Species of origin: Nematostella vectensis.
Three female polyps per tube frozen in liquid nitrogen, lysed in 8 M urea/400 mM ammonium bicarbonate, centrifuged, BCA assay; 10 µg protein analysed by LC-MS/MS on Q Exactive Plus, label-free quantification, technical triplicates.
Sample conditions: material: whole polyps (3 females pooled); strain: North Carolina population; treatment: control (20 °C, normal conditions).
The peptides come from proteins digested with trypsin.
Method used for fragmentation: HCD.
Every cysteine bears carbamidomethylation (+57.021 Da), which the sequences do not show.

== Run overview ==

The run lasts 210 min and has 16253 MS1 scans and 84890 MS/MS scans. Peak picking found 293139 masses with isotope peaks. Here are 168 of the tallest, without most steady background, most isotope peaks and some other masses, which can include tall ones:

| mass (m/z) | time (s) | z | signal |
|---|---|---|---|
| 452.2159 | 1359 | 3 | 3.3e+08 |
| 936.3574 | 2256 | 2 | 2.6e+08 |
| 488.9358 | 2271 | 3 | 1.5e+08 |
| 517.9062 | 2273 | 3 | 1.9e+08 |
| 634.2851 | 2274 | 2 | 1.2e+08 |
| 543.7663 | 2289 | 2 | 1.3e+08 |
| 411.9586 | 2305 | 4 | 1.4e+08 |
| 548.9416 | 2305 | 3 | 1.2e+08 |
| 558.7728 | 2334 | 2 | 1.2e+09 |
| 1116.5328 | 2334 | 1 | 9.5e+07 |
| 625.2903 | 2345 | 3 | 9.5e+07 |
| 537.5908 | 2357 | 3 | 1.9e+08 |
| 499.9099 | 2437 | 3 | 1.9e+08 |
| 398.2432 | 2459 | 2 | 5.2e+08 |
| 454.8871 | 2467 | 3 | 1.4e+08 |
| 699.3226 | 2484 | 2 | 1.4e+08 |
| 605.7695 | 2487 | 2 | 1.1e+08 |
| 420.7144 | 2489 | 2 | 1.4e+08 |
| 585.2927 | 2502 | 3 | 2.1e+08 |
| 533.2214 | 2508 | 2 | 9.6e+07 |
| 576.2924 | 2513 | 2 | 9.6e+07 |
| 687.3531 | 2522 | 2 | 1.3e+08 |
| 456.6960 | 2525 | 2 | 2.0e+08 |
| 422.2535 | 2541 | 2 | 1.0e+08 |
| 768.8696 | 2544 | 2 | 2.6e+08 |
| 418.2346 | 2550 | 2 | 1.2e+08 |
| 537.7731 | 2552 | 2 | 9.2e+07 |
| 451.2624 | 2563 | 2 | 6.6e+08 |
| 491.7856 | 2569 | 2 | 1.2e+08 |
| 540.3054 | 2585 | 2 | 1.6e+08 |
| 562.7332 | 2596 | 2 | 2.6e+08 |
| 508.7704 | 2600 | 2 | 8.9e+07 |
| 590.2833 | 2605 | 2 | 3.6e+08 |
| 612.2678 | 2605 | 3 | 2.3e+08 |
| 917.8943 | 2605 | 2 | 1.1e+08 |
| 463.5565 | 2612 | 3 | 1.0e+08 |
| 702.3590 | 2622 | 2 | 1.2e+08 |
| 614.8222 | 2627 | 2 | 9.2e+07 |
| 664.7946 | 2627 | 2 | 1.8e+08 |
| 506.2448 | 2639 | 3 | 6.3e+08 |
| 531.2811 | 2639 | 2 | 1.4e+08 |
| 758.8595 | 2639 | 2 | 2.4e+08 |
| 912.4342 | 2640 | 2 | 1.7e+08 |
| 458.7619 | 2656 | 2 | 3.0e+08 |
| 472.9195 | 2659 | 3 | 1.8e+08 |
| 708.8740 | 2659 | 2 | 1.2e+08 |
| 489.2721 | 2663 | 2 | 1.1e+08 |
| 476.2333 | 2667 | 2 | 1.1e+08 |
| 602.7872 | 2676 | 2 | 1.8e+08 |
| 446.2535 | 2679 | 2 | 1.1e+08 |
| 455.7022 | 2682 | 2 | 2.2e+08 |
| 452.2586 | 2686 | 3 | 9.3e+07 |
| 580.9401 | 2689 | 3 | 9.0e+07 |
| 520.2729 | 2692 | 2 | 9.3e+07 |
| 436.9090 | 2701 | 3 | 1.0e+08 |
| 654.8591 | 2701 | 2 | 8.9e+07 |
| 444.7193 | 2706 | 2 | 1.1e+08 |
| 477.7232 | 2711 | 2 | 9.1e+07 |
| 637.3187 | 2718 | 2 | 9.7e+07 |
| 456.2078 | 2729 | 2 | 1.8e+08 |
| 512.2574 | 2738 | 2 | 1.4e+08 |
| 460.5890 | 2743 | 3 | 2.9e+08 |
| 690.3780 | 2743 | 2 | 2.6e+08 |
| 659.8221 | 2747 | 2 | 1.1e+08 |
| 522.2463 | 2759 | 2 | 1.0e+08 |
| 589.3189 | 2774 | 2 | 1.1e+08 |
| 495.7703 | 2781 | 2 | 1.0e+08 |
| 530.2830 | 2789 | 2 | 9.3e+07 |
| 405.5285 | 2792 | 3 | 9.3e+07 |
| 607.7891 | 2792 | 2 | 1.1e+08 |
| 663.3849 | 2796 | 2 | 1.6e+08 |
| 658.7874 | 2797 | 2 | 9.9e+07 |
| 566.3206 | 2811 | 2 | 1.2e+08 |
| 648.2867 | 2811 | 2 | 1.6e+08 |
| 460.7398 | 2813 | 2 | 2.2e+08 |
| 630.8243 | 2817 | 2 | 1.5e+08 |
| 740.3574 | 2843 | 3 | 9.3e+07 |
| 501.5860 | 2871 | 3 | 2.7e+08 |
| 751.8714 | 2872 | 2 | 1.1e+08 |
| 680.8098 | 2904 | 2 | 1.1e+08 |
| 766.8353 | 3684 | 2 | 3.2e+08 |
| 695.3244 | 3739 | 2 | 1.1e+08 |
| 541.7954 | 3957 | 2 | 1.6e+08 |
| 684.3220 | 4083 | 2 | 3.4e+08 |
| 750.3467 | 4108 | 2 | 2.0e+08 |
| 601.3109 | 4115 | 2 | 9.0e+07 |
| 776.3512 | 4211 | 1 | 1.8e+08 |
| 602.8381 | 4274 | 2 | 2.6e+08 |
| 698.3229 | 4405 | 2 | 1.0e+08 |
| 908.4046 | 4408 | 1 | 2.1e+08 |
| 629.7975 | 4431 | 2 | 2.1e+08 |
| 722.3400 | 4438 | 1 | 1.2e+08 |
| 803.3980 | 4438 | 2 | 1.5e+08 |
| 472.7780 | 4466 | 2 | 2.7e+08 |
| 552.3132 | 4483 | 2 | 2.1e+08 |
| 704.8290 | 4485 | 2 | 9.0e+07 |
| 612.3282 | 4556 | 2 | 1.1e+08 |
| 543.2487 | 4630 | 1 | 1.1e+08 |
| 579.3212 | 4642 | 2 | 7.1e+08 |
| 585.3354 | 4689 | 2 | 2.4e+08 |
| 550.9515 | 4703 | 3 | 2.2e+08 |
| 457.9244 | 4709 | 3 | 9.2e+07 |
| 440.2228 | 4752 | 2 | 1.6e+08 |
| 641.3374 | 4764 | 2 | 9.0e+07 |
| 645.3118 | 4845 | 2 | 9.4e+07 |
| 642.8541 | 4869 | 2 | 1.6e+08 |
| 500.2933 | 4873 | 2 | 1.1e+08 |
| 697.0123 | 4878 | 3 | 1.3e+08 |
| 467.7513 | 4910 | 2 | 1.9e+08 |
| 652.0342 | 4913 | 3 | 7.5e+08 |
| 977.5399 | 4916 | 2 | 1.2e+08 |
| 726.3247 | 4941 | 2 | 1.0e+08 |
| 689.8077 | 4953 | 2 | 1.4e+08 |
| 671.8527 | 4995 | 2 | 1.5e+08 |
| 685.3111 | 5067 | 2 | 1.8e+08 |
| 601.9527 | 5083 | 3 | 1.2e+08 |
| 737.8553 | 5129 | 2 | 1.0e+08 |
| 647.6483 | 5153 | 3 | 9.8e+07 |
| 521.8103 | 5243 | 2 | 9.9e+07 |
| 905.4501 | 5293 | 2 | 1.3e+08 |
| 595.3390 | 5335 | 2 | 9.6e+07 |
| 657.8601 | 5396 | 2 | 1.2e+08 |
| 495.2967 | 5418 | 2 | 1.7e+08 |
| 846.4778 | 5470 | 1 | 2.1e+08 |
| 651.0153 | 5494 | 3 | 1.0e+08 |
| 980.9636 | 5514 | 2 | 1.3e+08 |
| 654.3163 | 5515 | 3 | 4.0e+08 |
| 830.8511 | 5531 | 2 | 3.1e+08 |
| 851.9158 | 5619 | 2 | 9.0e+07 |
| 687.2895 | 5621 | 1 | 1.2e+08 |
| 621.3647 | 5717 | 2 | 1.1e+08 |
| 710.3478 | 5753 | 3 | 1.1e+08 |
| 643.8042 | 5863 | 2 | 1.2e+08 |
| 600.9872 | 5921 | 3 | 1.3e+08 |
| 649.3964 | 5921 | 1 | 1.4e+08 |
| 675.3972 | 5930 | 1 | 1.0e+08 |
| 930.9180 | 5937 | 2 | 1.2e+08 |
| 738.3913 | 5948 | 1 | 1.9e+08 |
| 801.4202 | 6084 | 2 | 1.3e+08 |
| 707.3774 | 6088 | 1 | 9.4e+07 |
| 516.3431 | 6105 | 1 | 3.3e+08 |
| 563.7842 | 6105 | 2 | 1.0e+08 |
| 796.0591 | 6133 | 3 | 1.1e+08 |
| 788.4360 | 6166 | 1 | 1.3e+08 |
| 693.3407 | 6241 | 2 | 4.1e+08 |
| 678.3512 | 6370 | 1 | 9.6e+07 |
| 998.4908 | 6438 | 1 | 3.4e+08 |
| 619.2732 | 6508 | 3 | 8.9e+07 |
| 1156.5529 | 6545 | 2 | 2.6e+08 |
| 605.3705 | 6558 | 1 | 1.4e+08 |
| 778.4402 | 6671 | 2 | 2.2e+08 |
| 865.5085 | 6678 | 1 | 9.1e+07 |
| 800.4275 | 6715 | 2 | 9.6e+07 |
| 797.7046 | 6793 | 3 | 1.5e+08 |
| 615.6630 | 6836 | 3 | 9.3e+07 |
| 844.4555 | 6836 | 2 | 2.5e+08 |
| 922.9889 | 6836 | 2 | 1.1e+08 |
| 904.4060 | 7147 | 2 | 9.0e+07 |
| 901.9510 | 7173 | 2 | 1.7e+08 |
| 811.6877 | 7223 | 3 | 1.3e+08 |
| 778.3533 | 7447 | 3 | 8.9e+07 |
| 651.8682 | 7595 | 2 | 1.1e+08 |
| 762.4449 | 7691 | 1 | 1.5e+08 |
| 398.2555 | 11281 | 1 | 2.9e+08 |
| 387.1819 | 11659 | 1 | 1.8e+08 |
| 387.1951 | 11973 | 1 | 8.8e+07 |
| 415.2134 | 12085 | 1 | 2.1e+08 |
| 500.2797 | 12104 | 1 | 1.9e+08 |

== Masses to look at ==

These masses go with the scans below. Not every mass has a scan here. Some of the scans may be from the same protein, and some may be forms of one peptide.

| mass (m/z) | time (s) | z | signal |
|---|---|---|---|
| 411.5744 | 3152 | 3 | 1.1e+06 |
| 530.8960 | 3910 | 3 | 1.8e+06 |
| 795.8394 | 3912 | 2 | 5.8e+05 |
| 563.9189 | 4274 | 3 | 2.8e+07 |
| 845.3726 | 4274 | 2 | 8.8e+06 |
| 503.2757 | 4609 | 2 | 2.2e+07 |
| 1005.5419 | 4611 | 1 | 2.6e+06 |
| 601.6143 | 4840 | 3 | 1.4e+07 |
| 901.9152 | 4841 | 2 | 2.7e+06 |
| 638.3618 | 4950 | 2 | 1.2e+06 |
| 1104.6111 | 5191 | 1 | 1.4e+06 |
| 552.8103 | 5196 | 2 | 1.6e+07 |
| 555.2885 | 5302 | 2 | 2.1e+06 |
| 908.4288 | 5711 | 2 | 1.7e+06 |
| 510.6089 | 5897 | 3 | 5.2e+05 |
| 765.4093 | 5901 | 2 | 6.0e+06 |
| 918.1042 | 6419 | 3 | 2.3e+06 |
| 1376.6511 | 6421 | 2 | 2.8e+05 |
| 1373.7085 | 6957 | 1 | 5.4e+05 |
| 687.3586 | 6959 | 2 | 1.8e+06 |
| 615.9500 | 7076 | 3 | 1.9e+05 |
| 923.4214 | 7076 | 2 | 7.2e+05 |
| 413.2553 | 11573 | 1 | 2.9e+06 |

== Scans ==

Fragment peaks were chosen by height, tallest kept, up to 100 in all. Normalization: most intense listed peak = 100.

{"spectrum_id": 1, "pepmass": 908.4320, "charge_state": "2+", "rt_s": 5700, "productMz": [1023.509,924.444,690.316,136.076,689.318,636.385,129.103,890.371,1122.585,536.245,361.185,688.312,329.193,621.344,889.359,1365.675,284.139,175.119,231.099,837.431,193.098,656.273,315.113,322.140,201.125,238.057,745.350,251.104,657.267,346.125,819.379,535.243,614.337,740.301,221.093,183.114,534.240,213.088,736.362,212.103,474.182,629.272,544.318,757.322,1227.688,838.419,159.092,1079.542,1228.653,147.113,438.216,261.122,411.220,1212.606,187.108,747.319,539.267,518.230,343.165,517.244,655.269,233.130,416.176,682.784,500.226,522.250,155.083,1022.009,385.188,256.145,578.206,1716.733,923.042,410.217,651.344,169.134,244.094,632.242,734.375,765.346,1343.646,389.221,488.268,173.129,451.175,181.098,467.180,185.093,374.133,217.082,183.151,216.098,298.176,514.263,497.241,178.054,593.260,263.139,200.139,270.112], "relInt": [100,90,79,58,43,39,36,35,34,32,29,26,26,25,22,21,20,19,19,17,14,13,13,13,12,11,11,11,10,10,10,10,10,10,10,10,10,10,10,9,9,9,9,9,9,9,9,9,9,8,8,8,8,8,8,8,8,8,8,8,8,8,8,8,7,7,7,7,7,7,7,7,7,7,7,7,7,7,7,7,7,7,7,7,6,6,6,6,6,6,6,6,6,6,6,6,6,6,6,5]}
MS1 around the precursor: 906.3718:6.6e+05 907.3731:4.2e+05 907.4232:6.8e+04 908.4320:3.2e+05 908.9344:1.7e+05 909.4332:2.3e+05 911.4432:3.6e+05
Fragment matches: immonium Y 136.076, y1 175.119, a2 193.098, b2 221.093, b3 322.140, TED internal 346.125, y3 361.185, b4 451.175, TEDQ internal 474.182, y5 621.344, y6 736.362, y8 924.444, y9 1023.509, y10 1122.585, y12 1365.675
Match: GYTEDQVVSTDFIGER
P(correct): 99%

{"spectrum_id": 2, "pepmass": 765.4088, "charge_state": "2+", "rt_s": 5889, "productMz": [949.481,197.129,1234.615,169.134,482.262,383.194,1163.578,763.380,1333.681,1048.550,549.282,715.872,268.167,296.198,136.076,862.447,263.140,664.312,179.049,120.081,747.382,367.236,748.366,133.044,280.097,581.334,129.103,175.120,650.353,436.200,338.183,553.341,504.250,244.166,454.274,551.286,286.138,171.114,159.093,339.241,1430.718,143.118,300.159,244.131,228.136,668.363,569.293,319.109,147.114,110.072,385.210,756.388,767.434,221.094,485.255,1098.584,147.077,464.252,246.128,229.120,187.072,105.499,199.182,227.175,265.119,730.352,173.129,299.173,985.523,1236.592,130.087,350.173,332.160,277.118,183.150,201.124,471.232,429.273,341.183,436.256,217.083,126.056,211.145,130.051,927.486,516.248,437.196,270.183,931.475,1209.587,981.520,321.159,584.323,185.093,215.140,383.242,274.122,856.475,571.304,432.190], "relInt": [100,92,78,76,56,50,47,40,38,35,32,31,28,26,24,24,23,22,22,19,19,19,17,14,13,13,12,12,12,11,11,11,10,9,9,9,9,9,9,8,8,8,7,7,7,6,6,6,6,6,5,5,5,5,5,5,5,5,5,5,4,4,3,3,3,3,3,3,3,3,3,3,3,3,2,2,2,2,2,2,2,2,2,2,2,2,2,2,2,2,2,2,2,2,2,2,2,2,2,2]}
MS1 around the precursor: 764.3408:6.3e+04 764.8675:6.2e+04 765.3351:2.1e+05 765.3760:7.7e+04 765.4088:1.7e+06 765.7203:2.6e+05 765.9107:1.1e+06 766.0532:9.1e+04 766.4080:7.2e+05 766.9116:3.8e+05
Fragment matches: immonium C(cam) 133.044, VA-CO internal 143.118, a2 169.134, VA internal 171.114, y1 175.120, AD internal 187.072, b2 197.129, DL-CO internal 201.124, LT internal 215.140, DL internal 229.120, PVA internal 268.167, VAD internal 286.138, b3 296.198, a4 339.241, b4 367.236, PVAD internal 383.194, VADV internal 385.210, y3 436.200, b5-H2O 464.252, b5 482.262, y4 549.282, PVADVS internal 569.293, b6 581.334, b7-H2O 650.353, y5 664.312, b7 668.363, y13++ 715.872, y6 763.380, b8 767.434, y7 862.447, y8-H2O 931.475, y8 949.481, b10 981.520, y9 1048.550, y10 1163.578, y11 1234.615, y12 1333.681
Match: VPVADVSVVDLTCR
P(correct): 99%

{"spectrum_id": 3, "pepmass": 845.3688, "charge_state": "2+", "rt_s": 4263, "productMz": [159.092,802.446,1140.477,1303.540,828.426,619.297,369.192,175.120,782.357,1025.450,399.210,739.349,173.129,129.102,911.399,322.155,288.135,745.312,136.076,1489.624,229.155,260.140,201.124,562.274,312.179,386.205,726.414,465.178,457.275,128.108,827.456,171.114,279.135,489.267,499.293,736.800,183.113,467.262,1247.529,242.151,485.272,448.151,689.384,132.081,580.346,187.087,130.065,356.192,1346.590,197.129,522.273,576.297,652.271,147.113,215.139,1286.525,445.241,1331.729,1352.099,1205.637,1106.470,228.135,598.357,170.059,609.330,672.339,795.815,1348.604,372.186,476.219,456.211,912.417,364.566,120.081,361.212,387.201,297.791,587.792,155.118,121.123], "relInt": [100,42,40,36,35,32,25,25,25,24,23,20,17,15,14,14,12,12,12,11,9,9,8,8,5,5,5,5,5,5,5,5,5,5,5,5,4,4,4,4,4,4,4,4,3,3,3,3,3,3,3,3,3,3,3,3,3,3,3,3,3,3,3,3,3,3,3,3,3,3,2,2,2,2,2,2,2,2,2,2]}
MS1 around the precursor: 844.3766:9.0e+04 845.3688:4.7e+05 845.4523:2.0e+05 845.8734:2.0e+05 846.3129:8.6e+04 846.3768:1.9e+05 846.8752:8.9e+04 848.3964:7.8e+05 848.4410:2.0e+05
Fragment matches: immonium Y 136.076, immonium W 159.092, a2 173.129, y1 175.120, b2-H2O 183.113, b2 201.124, TW-CO internal 260.140, TW internal 288.135, y2 312.179, b3-H2O 369.192, b3 387.201, y3 399.210, y7++ 456.211, WYD internal 465.178, y4 562.274, y5 619.297, y10++ 652.271, y11-NH3++ 736.800, y11++ 745.312, y6 782.357, y7 911.399, y8 1025.450, y9 1140.477, y10-NH3 1286.525, y10 1303.540, y11 1489.624
Match: VTWYDNEYGYSHR
P(correct): 90%

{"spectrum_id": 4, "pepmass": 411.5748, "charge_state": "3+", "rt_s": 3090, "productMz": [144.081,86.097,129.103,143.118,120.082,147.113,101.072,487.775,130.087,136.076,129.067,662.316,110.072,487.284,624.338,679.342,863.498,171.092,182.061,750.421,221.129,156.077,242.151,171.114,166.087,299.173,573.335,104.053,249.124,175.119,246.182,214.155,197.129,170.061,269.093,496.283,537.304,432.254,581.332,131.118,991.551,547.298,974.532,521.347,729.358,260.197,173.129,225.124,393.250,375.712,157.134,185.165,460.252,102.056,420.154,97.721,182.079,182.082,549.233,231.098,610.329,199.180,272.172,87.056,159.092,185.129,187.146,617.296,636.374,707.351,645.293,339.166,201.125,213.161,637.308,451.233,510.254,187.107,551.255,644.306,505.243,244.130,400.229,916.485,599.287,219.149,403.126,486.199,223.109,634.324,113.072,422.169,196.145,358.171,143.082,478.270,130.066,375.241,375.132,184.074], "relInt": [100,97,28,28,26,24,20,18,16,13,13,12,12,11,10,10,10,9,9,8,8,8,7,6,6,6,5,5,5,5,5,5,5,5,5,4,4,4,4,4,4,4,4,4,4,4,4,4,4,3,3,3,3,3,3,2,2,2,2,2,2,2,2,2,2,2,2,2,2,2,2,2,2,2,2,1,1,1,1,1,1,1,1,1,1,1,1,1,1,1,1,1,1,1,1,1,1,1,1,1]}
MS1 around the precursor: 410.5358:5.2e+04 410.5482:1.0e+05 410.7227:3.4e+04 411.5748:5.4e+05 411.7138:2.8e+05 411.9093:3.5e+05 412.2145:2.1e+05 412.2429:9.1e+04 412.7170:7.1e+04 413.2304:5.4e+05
Fragment matches: immonium L/I 86.097, immonium N 87.056, a2 101.072, immonium F 120.082, b2 129.067, y1-H2O 129.103, y1-NH3 130.087, GI-CO internal 143.118, y1 147.113, GI internal 171.114, y3++ 197.129, a3 214.155, b3 242.151, DK internal 244.130, y2 246.182, GIQ internal 299.173, NDK internal 358.171, y3-H2O 375.241, y6++ 375.712, y3 393.250, y7++ 432.254, y8-NH3++ 487.775, y8++ 496.283, NDKF internal 505.243, y4 521.347, y10++ 581.332, y5 636.374, y6 750.421, y7 863.498, y8-NH3 974.532, y8 991.551
Match: AGIQLNDKFVK
P(correct): 99%

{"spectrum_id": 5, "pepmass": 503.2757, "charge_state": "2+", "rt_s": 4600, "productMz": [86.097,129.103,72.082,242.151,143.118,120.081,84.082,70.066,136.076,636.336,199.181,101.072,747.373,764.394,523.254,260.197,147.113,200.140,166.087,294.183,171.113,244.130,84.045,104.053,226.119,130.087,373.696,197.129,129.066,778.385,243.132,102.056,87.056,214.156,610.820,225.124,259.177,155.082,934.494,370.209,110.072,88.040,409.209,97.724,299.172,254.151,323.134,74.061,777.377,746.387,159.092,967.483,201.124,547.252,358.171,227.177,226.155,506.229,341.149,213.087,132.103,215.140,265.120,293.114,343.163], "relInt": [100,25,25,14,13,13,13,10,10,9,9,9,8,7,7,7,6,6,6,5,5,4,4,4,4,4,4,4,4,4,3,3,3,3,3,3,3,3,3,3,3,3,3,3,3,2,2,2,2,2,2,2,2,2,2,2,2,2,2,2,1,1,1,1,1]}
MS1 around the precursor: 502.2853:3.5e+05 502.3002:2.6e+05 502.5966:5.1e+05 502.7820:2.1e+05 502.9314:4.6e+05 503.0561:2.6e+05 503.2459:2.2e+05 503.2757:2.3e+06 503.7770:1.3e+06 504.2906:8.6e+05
Against scan 4, the neutral mass is about 227.17 Da lighter. Recurring here: scan 4's b2 and b3. Shifted by that mass: scan 4's y3 to 166.087 (y1 here), y4 to 294.183 (y2 here), y5 to 409.209 (y3 here), y6 to 523.254 (y4 here), y7 to 636.336 (y5 here).
Fragment matches: immonium Q-NH3 84.045, immonium K-NH3 84.082, immonium L/I 86.097, immonium N 87.056, immonium D 88.040, a2 101.072, immonium F 120.081, b2 129.066, GI-CO internal 143.118, y1 166.087, GI internal 171.113, a3 214.156, b3 242.151, DK internal 244.130, y2 294.183, GIQ internal 299.172, LND internal 343.163, NDK internal 358.171, b4 370.209, y6-H2O++ 373.696, y3 409.209, y4-NH3 506.229, y4 523.254, y5 636.336, y6-H2O 746.387, y6-NH3 747.373, y6 764.394, y8 934.494
Match: AGIQLNDKF
P(correct): 99%

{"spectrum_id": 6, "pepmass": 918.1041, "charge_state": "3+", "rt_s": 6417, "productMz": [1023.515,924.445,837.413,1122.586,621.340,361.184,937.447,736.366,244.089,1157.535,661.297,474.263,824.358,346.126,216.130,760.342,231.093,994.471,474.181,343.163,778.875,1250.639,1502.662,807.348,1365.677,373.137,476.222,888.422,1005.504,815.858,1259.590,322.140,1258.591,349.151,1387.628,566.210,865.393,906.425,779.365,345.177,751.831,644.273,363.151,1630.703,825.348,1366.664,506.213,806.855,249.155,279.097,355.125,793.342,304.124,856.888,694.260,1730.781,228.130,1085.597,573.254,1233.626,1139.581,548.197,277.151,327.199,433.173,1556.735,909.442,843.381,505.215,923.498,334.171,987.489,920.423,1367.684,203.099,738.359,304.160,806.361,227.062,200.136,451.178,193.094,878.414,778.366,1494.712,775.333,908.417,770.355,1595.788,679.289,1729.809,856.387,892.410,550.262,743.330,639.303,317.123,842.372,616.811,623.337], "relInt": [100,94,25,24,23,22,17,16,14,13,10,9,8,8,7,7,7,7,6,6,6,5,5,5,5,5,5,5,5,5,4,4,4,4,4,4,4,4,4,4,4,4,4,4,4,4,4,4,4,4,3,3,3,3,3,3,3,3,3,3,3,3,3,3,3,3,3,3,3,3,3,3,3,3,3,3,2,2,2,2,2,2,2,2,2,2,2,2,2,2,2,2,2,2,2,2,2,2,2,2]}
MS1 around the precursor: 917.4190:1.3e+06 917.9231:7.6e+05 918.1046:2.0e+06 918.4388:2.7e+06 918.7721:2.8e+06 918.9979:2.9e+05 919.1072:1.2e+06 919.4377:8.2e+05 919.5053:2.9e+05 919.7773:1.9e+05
Against scan 1, this peptide measures about 936.44 Da heavier. Recurring here: scan 1's y3, y5, y6, y8, y9, y10 and y12. Moved by the same mass: that scan's b2 to 1157.535 (b10 here), b3 to 1258.591 (b11 here), b4 to 1387.628 (b12 here).
Fragment matches: y2 304.160, GYT internal 322.140, DQV internal 343.163, b3 345.177, TED internal 346.126, GQY internal 349.151, EDQ-H2O internal 355.125, y3 361.184, EDQ internal 373.137, y4 474.263, b4 476.222, y11-H2O++ 616.811, y5 621.340, b6-NH3 644.273, b6 661.297, y6 736.366, b13++ 751.831, b7-H2O 806.361, b14-H2O++ 806.855, b7-NH3 807.348, b14++ 815.858, b7 824.358, y7 837.413, b15-H2O++ 856.387, b15-NH3++ 856.888, b15++ 865.393, y8-H2O 906.425, y16++ 908.417, b8-NH3 920.423, y8 924.445, b8 937.447, b9 994.471, y9-H2O 1005.504, y9 1023.515, y10 1122.586, b10 1157.535, y11-NH3 1233.626, y11 1250.639, b11 1258.591, b11 M+1 1259.590, y12 1365.677, b12 1387.628, y13 1494.712, b13 1502.662, b14 1630.703
Match: SKEMGQYLGYTEDQVVSTDFIGER
P(correct): 99%

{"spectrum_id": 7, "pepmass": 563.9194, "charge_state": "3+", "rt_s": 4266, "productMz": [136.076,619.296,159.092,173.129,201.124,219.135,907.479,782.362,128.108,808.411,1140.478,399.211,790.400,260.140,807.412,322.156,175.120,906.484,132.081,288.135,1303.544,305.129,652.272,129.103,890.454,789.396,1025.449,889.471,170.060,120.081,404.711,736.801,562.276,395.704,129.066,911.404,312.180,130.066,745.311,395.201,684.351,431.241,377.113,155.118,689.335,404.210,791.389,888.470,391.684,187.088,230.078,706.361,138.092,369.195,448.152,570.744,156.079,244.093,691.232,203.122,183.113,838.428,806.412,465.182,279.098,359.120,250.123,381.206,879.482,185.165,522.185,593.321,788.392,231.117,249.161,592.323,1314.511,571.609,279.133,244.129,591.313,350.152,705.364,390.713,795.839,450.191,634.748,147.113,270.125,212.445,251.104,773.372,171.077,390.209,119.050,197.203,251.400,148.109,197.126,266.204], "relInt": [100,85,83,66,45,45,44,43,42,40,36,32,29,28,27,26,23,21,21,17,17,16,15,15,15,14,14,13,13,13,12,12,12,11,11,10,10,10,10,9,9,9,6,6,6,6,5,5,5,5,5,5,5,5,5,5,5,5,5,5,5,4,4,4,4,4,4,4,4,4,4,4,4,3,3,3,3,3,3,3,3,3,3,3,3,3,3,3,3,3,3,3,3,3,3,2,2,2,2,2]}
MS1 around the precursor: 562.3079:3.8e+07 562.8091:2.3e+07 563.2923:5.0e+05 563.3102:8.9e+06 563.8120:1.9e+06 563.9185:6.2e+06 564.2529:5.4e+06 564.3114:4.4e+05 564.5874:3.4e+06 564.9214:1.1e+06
The same neutral mass as scan 3, in a different charge state and at about the same time. Shared peaks include that scan's y5, y6, y7, y8, y9, y10, y10++ and y11++.
Fragment matches: immonium Y 136.076, immonium W 159.092, a2 173.129, y1 175.120, b2-H2O 183.113, b2 201.124, DN internal 230.078, NE internal 244.093, YS internal 251.104, TW-CO internal 260.140, TW-H2O internal 270.125, YD internal 279.098, TW internal 288.135, y2 312.180, WY-CO internal 322.156, WY internal 350.152, DNE internal 359.120, b3-H2O 369.195, y3-H2O 381.206, y6++ 391.684, y3 399.211, WYD internal 465.182, YDNE internal 522.185, y4 562.276, y9++ 570.744, y5 619.296, y10++ 652.272, y11-NH3++ 736.801, y11++ 745.311, y6 782.362, y12++ 795.839, y7 911.404, y8 1025.449, y9 1140.478, y10 1303.544
Match: VTWYDNEYGYSHR
P(correct): 99%

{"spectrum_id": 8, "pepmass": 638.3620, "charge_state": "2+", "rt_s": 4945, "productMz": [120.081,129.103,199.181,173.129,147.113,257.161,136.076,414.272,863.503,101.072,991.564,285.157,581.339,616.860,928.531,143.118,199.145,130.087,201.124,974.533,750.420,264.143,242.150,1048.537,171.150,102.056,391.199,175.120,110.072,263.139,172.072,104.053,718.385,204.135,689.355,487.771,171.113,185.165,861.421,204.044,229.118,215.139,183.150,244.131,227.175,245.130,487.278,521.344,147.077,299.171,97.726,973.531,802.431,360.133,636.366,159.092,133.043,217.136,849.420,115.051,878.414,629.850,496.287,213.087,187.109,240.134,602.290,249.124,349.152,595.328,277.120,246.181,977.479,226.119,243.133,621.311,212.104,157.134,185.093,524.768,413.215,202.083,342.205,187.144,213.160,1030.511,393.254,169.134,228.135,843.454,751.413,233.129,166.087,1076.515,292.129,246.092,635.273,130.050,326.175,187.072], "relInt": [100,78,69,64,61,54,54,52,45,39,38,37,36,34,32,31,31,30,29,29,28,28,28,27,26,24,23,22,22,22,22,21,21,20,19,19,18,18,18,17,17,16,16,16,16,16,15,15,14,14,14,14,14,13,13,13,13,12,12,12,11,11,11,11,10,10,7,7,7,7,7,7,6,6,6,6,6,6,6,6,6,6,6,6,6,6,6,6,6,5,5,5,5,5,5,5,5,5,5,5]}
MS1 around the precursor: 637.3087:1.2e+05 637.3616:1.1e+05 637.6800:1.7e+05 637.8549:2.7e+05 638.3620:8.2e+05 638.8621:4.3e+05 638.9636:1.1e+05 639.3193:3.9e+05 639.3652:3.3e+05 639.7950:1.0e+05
Relative to scan 4, this peptide measures about 43.01 Da heavier. Recurring here: scan 4's y3, y4, y5, y6, y7, y8, y8++ and y10++. Shifted by that mass: scan 4's b2 to 172.072, b3 to 285.157.
Fragment matches: immonium Q 101.072, b1 115.051, immonium F 120.081, y1-H2O 129.103, y1-NH3 130.087, y1 147.113, b2 172.072, y2 246.181, a3 257.161, b3 285.157, GIQ internal 299.171, DKF internal 391.199, y3 393.254, b4 413.215, y8-H2O++ 487.278, y8-NH3++ 487.771, y8++ 496.287, y4 521.344, y10++ 581.339, precursor-NH3++ 629.850, y5 636.366, y6 750.420, y7 863.503, y8-NH3 974.533, y8 991.564
Match: (+43.01)-AGIQLNDKFVK
P(correct): 90%

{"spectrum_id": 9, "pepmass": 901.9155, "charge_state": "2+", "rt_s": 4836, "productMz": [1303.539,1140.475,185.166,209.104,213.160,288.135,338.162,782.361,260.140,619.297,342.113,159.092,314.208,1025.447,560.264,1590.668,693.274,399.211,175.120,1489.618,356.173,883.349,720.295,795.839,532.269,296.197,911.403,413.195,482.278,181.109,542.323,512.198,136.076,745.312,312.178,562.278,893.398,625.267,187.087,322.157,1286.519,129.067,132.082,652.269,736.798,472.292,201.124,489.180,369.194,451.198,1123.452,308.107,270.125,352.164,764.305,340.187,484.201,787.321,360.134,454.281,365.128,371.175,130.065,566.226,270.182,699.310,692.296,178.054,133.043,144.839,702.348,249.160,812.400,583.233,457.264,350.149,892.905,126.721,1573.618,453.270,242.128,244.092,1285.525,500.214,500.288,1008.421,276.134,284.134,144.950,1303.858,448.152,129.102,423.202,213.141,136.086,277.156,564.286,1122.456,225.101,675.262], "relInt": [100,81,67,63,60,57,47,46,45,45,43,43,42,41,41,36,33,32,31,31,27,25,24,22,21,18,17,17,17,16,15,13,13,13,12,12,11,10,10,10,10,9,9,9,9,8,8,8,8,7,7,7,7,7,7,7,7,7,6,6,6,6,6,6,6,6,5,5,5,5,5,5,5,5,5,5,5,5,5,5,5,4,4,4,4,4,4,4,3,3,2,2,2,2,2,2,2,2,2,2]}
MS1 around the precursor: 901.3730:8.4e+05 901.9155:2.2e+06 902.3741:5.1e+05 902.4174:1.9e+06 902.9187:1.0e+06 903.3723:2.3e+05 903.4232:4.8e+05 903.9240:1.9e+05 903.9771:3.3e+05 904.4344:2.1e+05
Compared with scan 7, this peptide measures about 113.08 Da heavier. The peaks in common include that scan's y6, y7, y8, y9, y10, y10++, y11++ and y12++. Moved by the same mass: that scan's b2 to 314.208 (b3 here).
Fragment matches: immonium Y 136.076, immonium W 159.092, y1 175.120, a2 185.166, VT internal 201.124, b2 213.160, SH internal 225.101, NE internal 244.092, TW-CO internal 260.140, TW-H2O internal 270.125, TW internal 288.135, b3-H2O 296.197, y2 312.178, b3 314.208, WY-CO internal 322.157, WY internal 350.149, y3 399.211, TWY internal 451.198, a4 472.292, b4-H2O 482.278, b4 500.288, y4 562.278, TWYD internal 566.226, y5 619.297, y10++ 652.269, y11-NH3++ 736.798, y11++ 745.312, y6 782.361, y12-NH3++ 787.321, y12++ 795.839, precursor-H2O++ 892.905, precursor-NH3++ 893.398, y7 911.403, y8-NH3 1008.421, y8 1025.447, y9-H2O 1122.456, y9-NH3 1123.452, y9 1140.475, y10-H2O 1285.525, y10-NH3 1286.519, y10 1303.539, y11 1489.618, y12 1590.668
Match: LVTWYDNEYGYSHR
P(correct): 99%

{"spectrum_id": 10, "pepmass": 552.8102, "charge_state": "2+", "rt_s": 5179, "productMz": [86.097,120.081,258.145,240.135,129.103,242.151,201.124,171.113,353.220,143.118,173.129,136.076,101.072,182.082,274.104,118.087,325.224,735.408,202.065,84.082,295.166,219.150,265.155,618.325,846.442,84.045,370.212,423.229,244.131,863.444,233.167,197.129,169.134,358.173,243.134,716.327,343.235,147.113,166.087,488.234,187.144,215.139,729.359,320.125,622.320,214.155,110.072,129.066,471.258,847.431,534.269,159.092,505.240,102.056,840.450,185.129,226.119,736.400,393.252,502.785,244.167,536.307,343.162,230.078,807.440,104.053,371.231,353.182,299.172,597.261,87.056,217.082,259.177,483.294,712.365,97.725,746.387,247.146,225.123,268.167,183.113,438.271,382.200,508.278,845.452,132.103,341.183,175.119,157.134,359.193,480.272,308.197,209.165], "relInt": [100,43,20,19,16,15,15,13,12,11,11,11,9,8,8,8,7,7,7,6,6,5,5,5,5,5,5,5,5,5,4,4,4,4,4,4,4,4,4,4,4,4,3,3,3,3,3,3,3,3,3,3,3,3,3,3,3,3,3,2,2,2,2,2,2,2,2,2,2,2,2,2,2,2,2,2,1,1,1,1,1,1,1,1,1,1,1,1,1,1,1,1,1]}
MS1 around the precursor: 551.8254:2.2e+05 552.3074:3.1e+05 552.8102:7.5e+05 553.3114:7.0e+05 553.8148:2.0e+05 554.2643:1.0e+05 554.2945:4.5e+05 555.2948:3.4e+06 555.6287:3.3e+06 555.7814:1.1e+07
Against scan 5, this peptide measures about 99.07 Da heavier. Recurring here: that scan's b2, b3 and b4. Moved by the same mass: scan 5's y1 to 265.155 (y2 here), y2 to 393.252 (y3 here), y3 to 508.278 (y4 here), y4 to 622.320 (y5 here), y5 to 735.408 (y6 here).
Fragment matches: immonium Q-NH3 84.045, immonium K-NH3 84.082, immonium L/I 86.097, immonium N 87.056, a2 101.072, y1 118.087, immonium F 120.081, b2 129.066, GI-CO internal 143.118, GI internal 171.113, a3 214.155, ND internal 230.078, b3 242.151, DK internal 244.131, y2-H2O 247.146, y2 265.155, GIQ internal 299.172, LND internal 343.162, b4-NH3 353.182, NDK internal 358.173, b4 370.212, y3 393.252, y7-H2O++ 423.229, LNDK internal 471.258, b5 483.294, NDKF internal 505.240, y4 508.278, y5 622.320, b7 712.365, y6 735.408, y7-H2O 845.452, y7-NH3 846.442
Match: AGIQLNDKFV
P(correct): 99%

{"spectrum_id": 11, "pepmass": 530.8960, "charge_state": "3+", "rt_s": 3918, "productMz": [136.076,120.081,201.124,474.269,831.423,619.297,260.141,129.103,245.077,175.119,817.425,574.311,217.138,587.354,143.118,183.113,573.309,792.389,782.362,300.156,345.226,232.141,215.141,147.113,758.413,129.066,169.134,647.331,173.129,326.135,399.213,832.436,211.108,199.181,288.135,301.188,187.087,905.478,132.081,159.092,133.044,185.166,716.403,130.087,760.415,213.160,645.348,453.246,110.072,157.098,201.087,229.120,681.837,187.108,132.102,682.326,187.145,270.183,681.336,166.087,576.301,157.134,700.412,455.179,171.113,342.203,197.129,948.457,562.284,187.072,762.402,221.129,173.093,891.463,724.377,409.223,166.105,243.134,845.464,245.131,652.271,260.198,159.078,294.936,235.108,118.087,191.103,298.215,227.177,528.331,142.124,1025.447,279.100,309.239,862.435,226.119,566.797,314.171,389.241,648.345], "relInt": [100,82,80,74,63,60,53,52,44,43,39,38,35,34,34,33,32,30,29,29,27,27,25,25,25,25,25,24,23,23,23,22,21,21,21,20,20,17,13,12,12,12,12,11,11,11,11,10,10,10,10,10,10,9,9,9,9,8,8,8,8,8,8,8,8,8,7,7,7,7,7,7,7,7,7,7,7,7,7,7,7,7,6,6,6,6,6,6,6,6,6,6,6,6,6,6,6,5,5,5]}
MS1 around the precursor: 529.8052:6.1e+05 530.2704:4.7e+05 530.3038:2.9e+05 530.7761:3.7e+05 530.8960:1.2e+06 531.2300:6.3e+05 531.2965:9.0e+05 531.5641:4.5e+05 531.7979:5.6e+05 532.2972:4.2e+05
Compared with scan 3, this peptide measures about 99.06 Da lighter. Recurring here: that scan's y1, y3, y5, y6, y8 and y10++. Shifted by that mass: scan 3's b3 to 288.135 (b2 here).
Fragment matches: immonium H 110.072, immonium Y 136.076, immonium W 159.092, y1 175.119, y3-H2O++ 191.103, a2 260.141, b2 288.135, y3 399.213, y5 619.297, y10++ 652.271, y6 782.362, y8 1025.447
Match: TWYDNEYGYSHR
P(correct): 90%

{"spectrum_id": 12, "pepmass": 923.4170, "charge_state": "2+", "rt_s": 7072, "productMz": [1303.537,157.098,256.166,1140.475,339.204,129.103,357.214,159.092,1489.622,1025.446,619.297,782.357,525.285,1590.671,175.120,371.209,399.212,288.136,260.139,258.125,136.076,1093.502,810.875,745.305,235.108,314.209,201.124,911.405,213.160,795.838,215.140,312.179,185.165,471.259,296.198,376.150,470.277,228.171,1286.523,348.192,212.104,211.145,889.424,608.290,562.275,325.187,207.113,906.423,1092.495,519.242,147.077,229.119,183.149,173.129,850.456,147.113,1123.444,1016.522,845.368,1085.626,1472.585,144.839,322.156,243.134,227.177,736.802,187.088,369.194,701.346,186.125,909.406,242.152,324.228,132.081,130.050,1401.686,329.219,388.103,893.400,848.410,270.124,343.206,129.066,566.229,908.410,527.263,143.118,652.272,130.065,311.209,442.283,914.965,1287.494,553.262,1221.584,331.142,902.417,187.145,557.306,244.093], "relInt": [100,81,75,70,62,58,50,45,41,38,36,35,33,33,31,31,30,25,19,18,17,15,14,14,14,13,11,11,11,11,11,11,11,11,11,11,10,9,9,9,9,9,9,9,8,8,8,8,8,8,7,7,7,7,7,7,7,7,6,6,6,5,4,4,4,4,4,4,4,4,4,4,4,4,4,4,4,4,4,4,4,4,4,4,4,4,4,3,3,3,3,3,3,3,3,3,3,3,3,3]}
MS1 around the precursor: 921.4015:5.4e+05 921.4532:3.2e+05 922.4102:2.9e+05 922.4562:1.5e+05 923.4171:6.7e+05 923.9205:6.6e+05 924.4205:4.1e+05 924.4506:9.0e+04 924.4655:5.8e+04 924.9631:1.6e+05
Relative to scan 9, the neutral mass is about 43.00 Da heavier. Recurring here: scan 9's y7, y8, y9, y10, y10++, y11, y12 and y12++. Shifted by that mass: scan 9's b2 to 256.166, b3 to 357.214.
Fragment matches: a1 129.103, immonium Y 136.076, b1 157.098, immonium W 159.092, VT-CO internal 173.129, y1 175.120, VT internal 201.124, a2 228.171, NE internal 244.093, b2 256.166, TW-CO internal 260.139, TW-H2O internal 270.124, TW internal 288.136, y2 312.179, a3 329.219, b3-H2O 339.204, b3 357.214, y3 399.212, b4-H2O 525.285, y4 562.275, TWYD internal 566.229, y5 619.297, y10++ 652.272, y11-NH3++ 736.802, y6 782.357, y12++ 795.838, y13++ 845.368, y7-H2O 893.400, y7 911.405, y8 1025.446, y9-NH3 1123.444, y9 1140.475, y10-NH3 1286.523, y10 1303.537, y11-NH3 1472.585, y11 1489.622, y12 1590.671
Match: (+43.01)-LVTWYDNEYGYSHR
P(correct): 90%

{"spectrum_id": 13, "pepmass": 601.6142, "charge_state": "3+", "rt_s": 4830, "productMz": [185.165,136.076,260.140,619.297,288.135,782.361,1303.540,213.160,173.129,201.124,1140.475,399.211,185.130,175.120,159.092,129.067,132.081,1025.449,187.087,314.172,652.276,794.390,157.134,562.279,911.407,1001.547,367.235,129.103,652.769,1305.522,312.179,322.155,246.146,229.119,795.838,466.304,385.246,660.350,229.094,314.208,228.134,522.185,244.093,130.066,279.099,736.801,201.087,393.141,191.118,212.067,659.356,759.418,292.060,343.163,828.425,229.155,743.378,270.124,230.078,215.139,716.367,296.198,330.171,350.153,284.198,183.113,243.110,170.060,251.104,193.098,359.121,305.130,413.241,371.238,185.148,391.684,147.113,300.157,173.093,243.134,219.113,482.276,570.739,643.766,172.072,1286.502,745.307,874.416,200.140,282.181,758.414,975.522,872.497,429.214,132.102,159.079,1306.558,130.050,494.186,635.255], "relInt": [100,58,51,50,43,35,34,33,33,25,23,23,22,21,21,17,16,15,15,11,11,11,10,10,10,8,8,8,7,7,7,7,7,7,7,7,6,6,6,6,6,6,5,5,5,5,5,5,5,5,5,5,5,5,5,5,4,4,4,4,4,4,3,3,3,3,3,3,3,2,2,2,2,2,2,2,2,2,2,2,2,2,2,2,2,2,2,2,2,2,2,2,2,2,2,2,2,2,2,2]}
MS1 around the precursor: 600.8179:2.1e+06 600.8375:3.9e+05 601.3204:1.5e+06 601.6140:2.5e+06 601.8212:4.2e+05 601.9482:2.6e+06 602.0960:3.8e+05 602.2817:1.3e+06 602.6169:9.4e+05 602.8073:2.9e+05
The same neutral mass as scan 9, at another charge and at about the same time. The peaks in common include scan 9's y6, y7, y8, y9, y10, y10++, y11++ and y12++.
Fragment matches: immonium Y 136.076, immonium W 159.092, VT-CO internal 173.129, y1 175.120, VT-H2O internal 183.113, a2 185.165, VT internal 201.124, b2 213.160, DN internal 230.078, NE internal 244.093, YS internal 251.104, TW-CO internal 260.140, TW-H2O internal 270.124, YD internal 279.099, TW internal 288.135, b3-H2O 296.198, y2 312.179, b3 314.208, WY-CO internal 322.155, WY internal 350.153, DNE internal 359.121, y6++ 391.684, YDN internal 393.141, y3 399.211, b4-H2O 482.276, YDNE internal 522.185, y4 562.279, y9++ 570.739, y5 619.297, y10-NH3++ 643.766, y10++ 652.276, y11-NH3++ 736.801, y11++ 745.307, y6 782.361, y12++ 795.838, b7-H2O 874.416, y7 911.407, y8 1025.449, y9 1140.475, y10-NH3 1286.502, y10 1303.540
Match: LVTWYDNEYGYSHR
P(correct): 99%

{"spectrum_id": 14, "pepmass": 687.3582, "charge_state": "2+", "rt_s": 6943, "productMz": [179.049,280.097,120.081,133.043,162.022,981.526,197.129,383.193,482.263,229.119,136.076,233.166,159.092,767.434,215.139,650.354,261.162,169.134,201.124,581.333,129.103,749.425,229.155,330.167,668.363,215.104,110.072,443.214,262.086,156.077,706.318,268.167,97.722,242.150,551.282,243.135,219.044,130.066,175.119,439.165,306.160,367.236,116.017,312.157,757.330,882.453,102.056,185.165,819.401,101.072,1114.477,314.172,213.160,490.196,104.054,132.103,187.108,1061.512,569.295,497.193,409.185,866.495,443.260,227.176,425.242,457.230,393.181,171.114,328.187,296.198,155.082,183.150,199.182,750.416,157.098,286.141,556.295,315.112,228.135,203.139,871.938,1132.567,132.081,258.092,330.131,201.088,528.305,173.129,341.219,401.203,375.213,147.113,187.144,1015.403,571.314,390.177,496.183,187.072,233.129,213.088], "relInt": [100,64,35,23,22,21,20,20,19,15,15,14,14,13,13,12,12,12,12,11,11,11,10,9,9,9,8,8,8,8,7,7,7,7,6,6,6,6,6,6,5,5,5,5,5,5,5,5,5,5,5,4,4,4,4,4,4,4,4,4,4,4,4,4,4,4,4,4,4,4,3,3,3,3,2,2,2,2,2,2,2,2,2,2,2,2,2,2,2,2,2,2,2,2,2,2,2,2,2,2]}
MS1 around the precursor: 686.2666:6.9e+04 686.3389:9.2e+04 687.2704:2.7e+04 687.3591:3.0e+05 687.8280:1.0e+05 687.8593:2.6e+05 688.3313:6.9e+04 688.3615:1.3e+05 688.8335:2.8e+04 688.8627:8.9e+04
Against scan 2, the neutral mass is about 156.10 Da lighter. Recurring here: that scan's b2, b3, b4, b5, b6, b7, b8 and b10. Moved by the same mass: that scan's y3 to 280.097 (y2 here), y4 to 393.181 (y3 here).
Fragment matches: immonium C(cam) 133.043, a2 169.134, y1 179.049, b2 197.129, y2-H2O 262.086, PVA internal 268.167, y2 280.097, VAD internal 286.141, b3 296.198, DLT-H2O internal 312.157, VVD internal 314.172, VDL internal 328.187, DLT internal 330.167, b4 367.236, PVAD internal 383.193, y3 393.181, DVSV internal 401.203, b5 482.263, y4-H2O 490.196, PVADVS internal 569.295, b6 581.333, b7-H2O 650.354, b7 668.363, b8-H2O 749.425, b8 767.434, b9 866.495, b10 981.526
Match: VPVADVSVVDLTC
P(correct): 99%

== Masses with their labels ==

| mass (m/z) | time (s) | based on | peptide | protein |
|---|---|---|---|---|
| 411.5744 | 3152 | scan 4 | AGIQLNDKFVK | Glyceraldehyde-3-phosphate dehydrogenase (A7S5Y2) |
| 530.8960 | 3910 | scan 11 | TWYDNEYGYSHR | Glyceraldehyde-3-phosphate dehydrogenase (A7S5Y2) |
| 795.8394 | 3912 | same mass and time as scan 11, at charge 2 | TWYDNEYGYSHR | Glyceraldehyde-3-phosphate dehydrogenase (A7S5Y2) |
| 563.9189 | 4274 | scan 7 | VTWYDNEYGYSHR | Glyceraldehyde-3-phosphate dehydrogenase (A7S5Y2) |
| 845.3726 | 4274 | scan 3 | VTWYDNEYGYSHR | Glyceraldehyde-3-phosphate dehydrogenase (A7S5Y2) |
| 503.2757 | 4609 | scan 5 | AGIQLNDKF | Glyceraldehyde-3-phosphate dehydrogenase (A7S5Y2) |
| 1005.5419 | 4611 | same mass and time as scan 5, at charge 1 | AGIQLNDKF | Glyceraldehyde-3-phosphate dehydrogenase (A7S5Y2) |
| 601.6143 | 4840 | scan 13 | LVTWYDNEYGYSHR | Glyceraldehyde-3-phosphate dehydrogenase (A7S5Y2) |
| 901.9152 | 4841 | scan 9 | LVTWYDNEYGYSHR | Glyceraldehyde-3-phosphate dehydrogenase (A7S5Y2) |
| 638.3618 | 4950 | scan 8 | (+43.01)-AGIQLNDKFVK | Glyceraldehyde-3-phosphate dehydrogenase (A7S5Y2) |
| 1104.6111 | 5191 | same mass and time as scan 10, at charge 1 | AGIQLNDKFV | Glyceraldehyde-3-phosphate dehydrogenase (A7S5Y2) |
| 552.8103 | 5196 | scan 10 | AGIQLNDKFV | Glyceraldehyde-3-phosphate dehydrogenase (A7S5Y2) |
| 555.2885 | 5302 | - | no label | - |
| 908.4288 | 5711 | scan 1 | GYTEDQVVSTDFIGER | Glyceraldehyde-3-phosphate dehydrogenase (A7S5Y2) |
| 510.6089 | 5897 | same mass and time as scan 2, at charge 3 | VPVADVSVVDLTCR | Glyceraldehyde-3-phosphate dehydrogenase (A7S5Y2) |
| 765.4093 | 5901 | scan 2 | VPVADVSVVDLTCR | Glyceraldehyde-3-phosphate dehydrogenase (A7S5Y2) |
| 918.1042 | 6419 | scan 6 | SKEMGQYLGYTEDQVVSTDFIGER | Glyceraldehyde-3-phosphate dehydrogenase (A7S5Y2) |
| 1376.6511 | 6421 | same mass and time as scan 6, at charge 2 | SKEMGQYLGYTEDQVVSTDFIGER | Glyceraldehyde-3-phosphate dehydrogenase (A7S5Y2) |
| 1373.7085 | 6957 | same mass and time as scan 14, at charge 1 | VPVADVSVVDLTC | Glyceraldehyde-3-phosphate dehydrogenase (A7S5Y2) |
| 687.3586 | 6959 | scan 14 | VPVADVSVVDLTC | Glyceraldehyde-3-phosphate dehydrogenase (A7S5Y2) |
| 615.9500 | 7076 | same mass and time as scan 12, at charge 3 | (+43.01)-LVTWYDNEYGYSHR | Glyceraldehyde-3-phosphate dehydrogenase (A7S5Y2) |
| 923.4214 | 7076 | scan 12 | (+43.01)-LVTWYDNEYGYSHR | Glyceraldehyde-3-phosphate dehydrogenase (A7S5Y2) |
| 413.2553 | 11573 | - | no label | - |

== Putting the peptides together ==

- Scans 1, 2, 3, 4, 5, 6, 7, 8, 9, 10, 11, 12, 13 and 14: 10 peptides of Glyceraldehyde-3-phosphate dehydrogenase (NEMVEDRAFT_v1g243086, A7S5Y2). These scans cover residues 233-246, 266-289 and 298-322 of its 334 residues.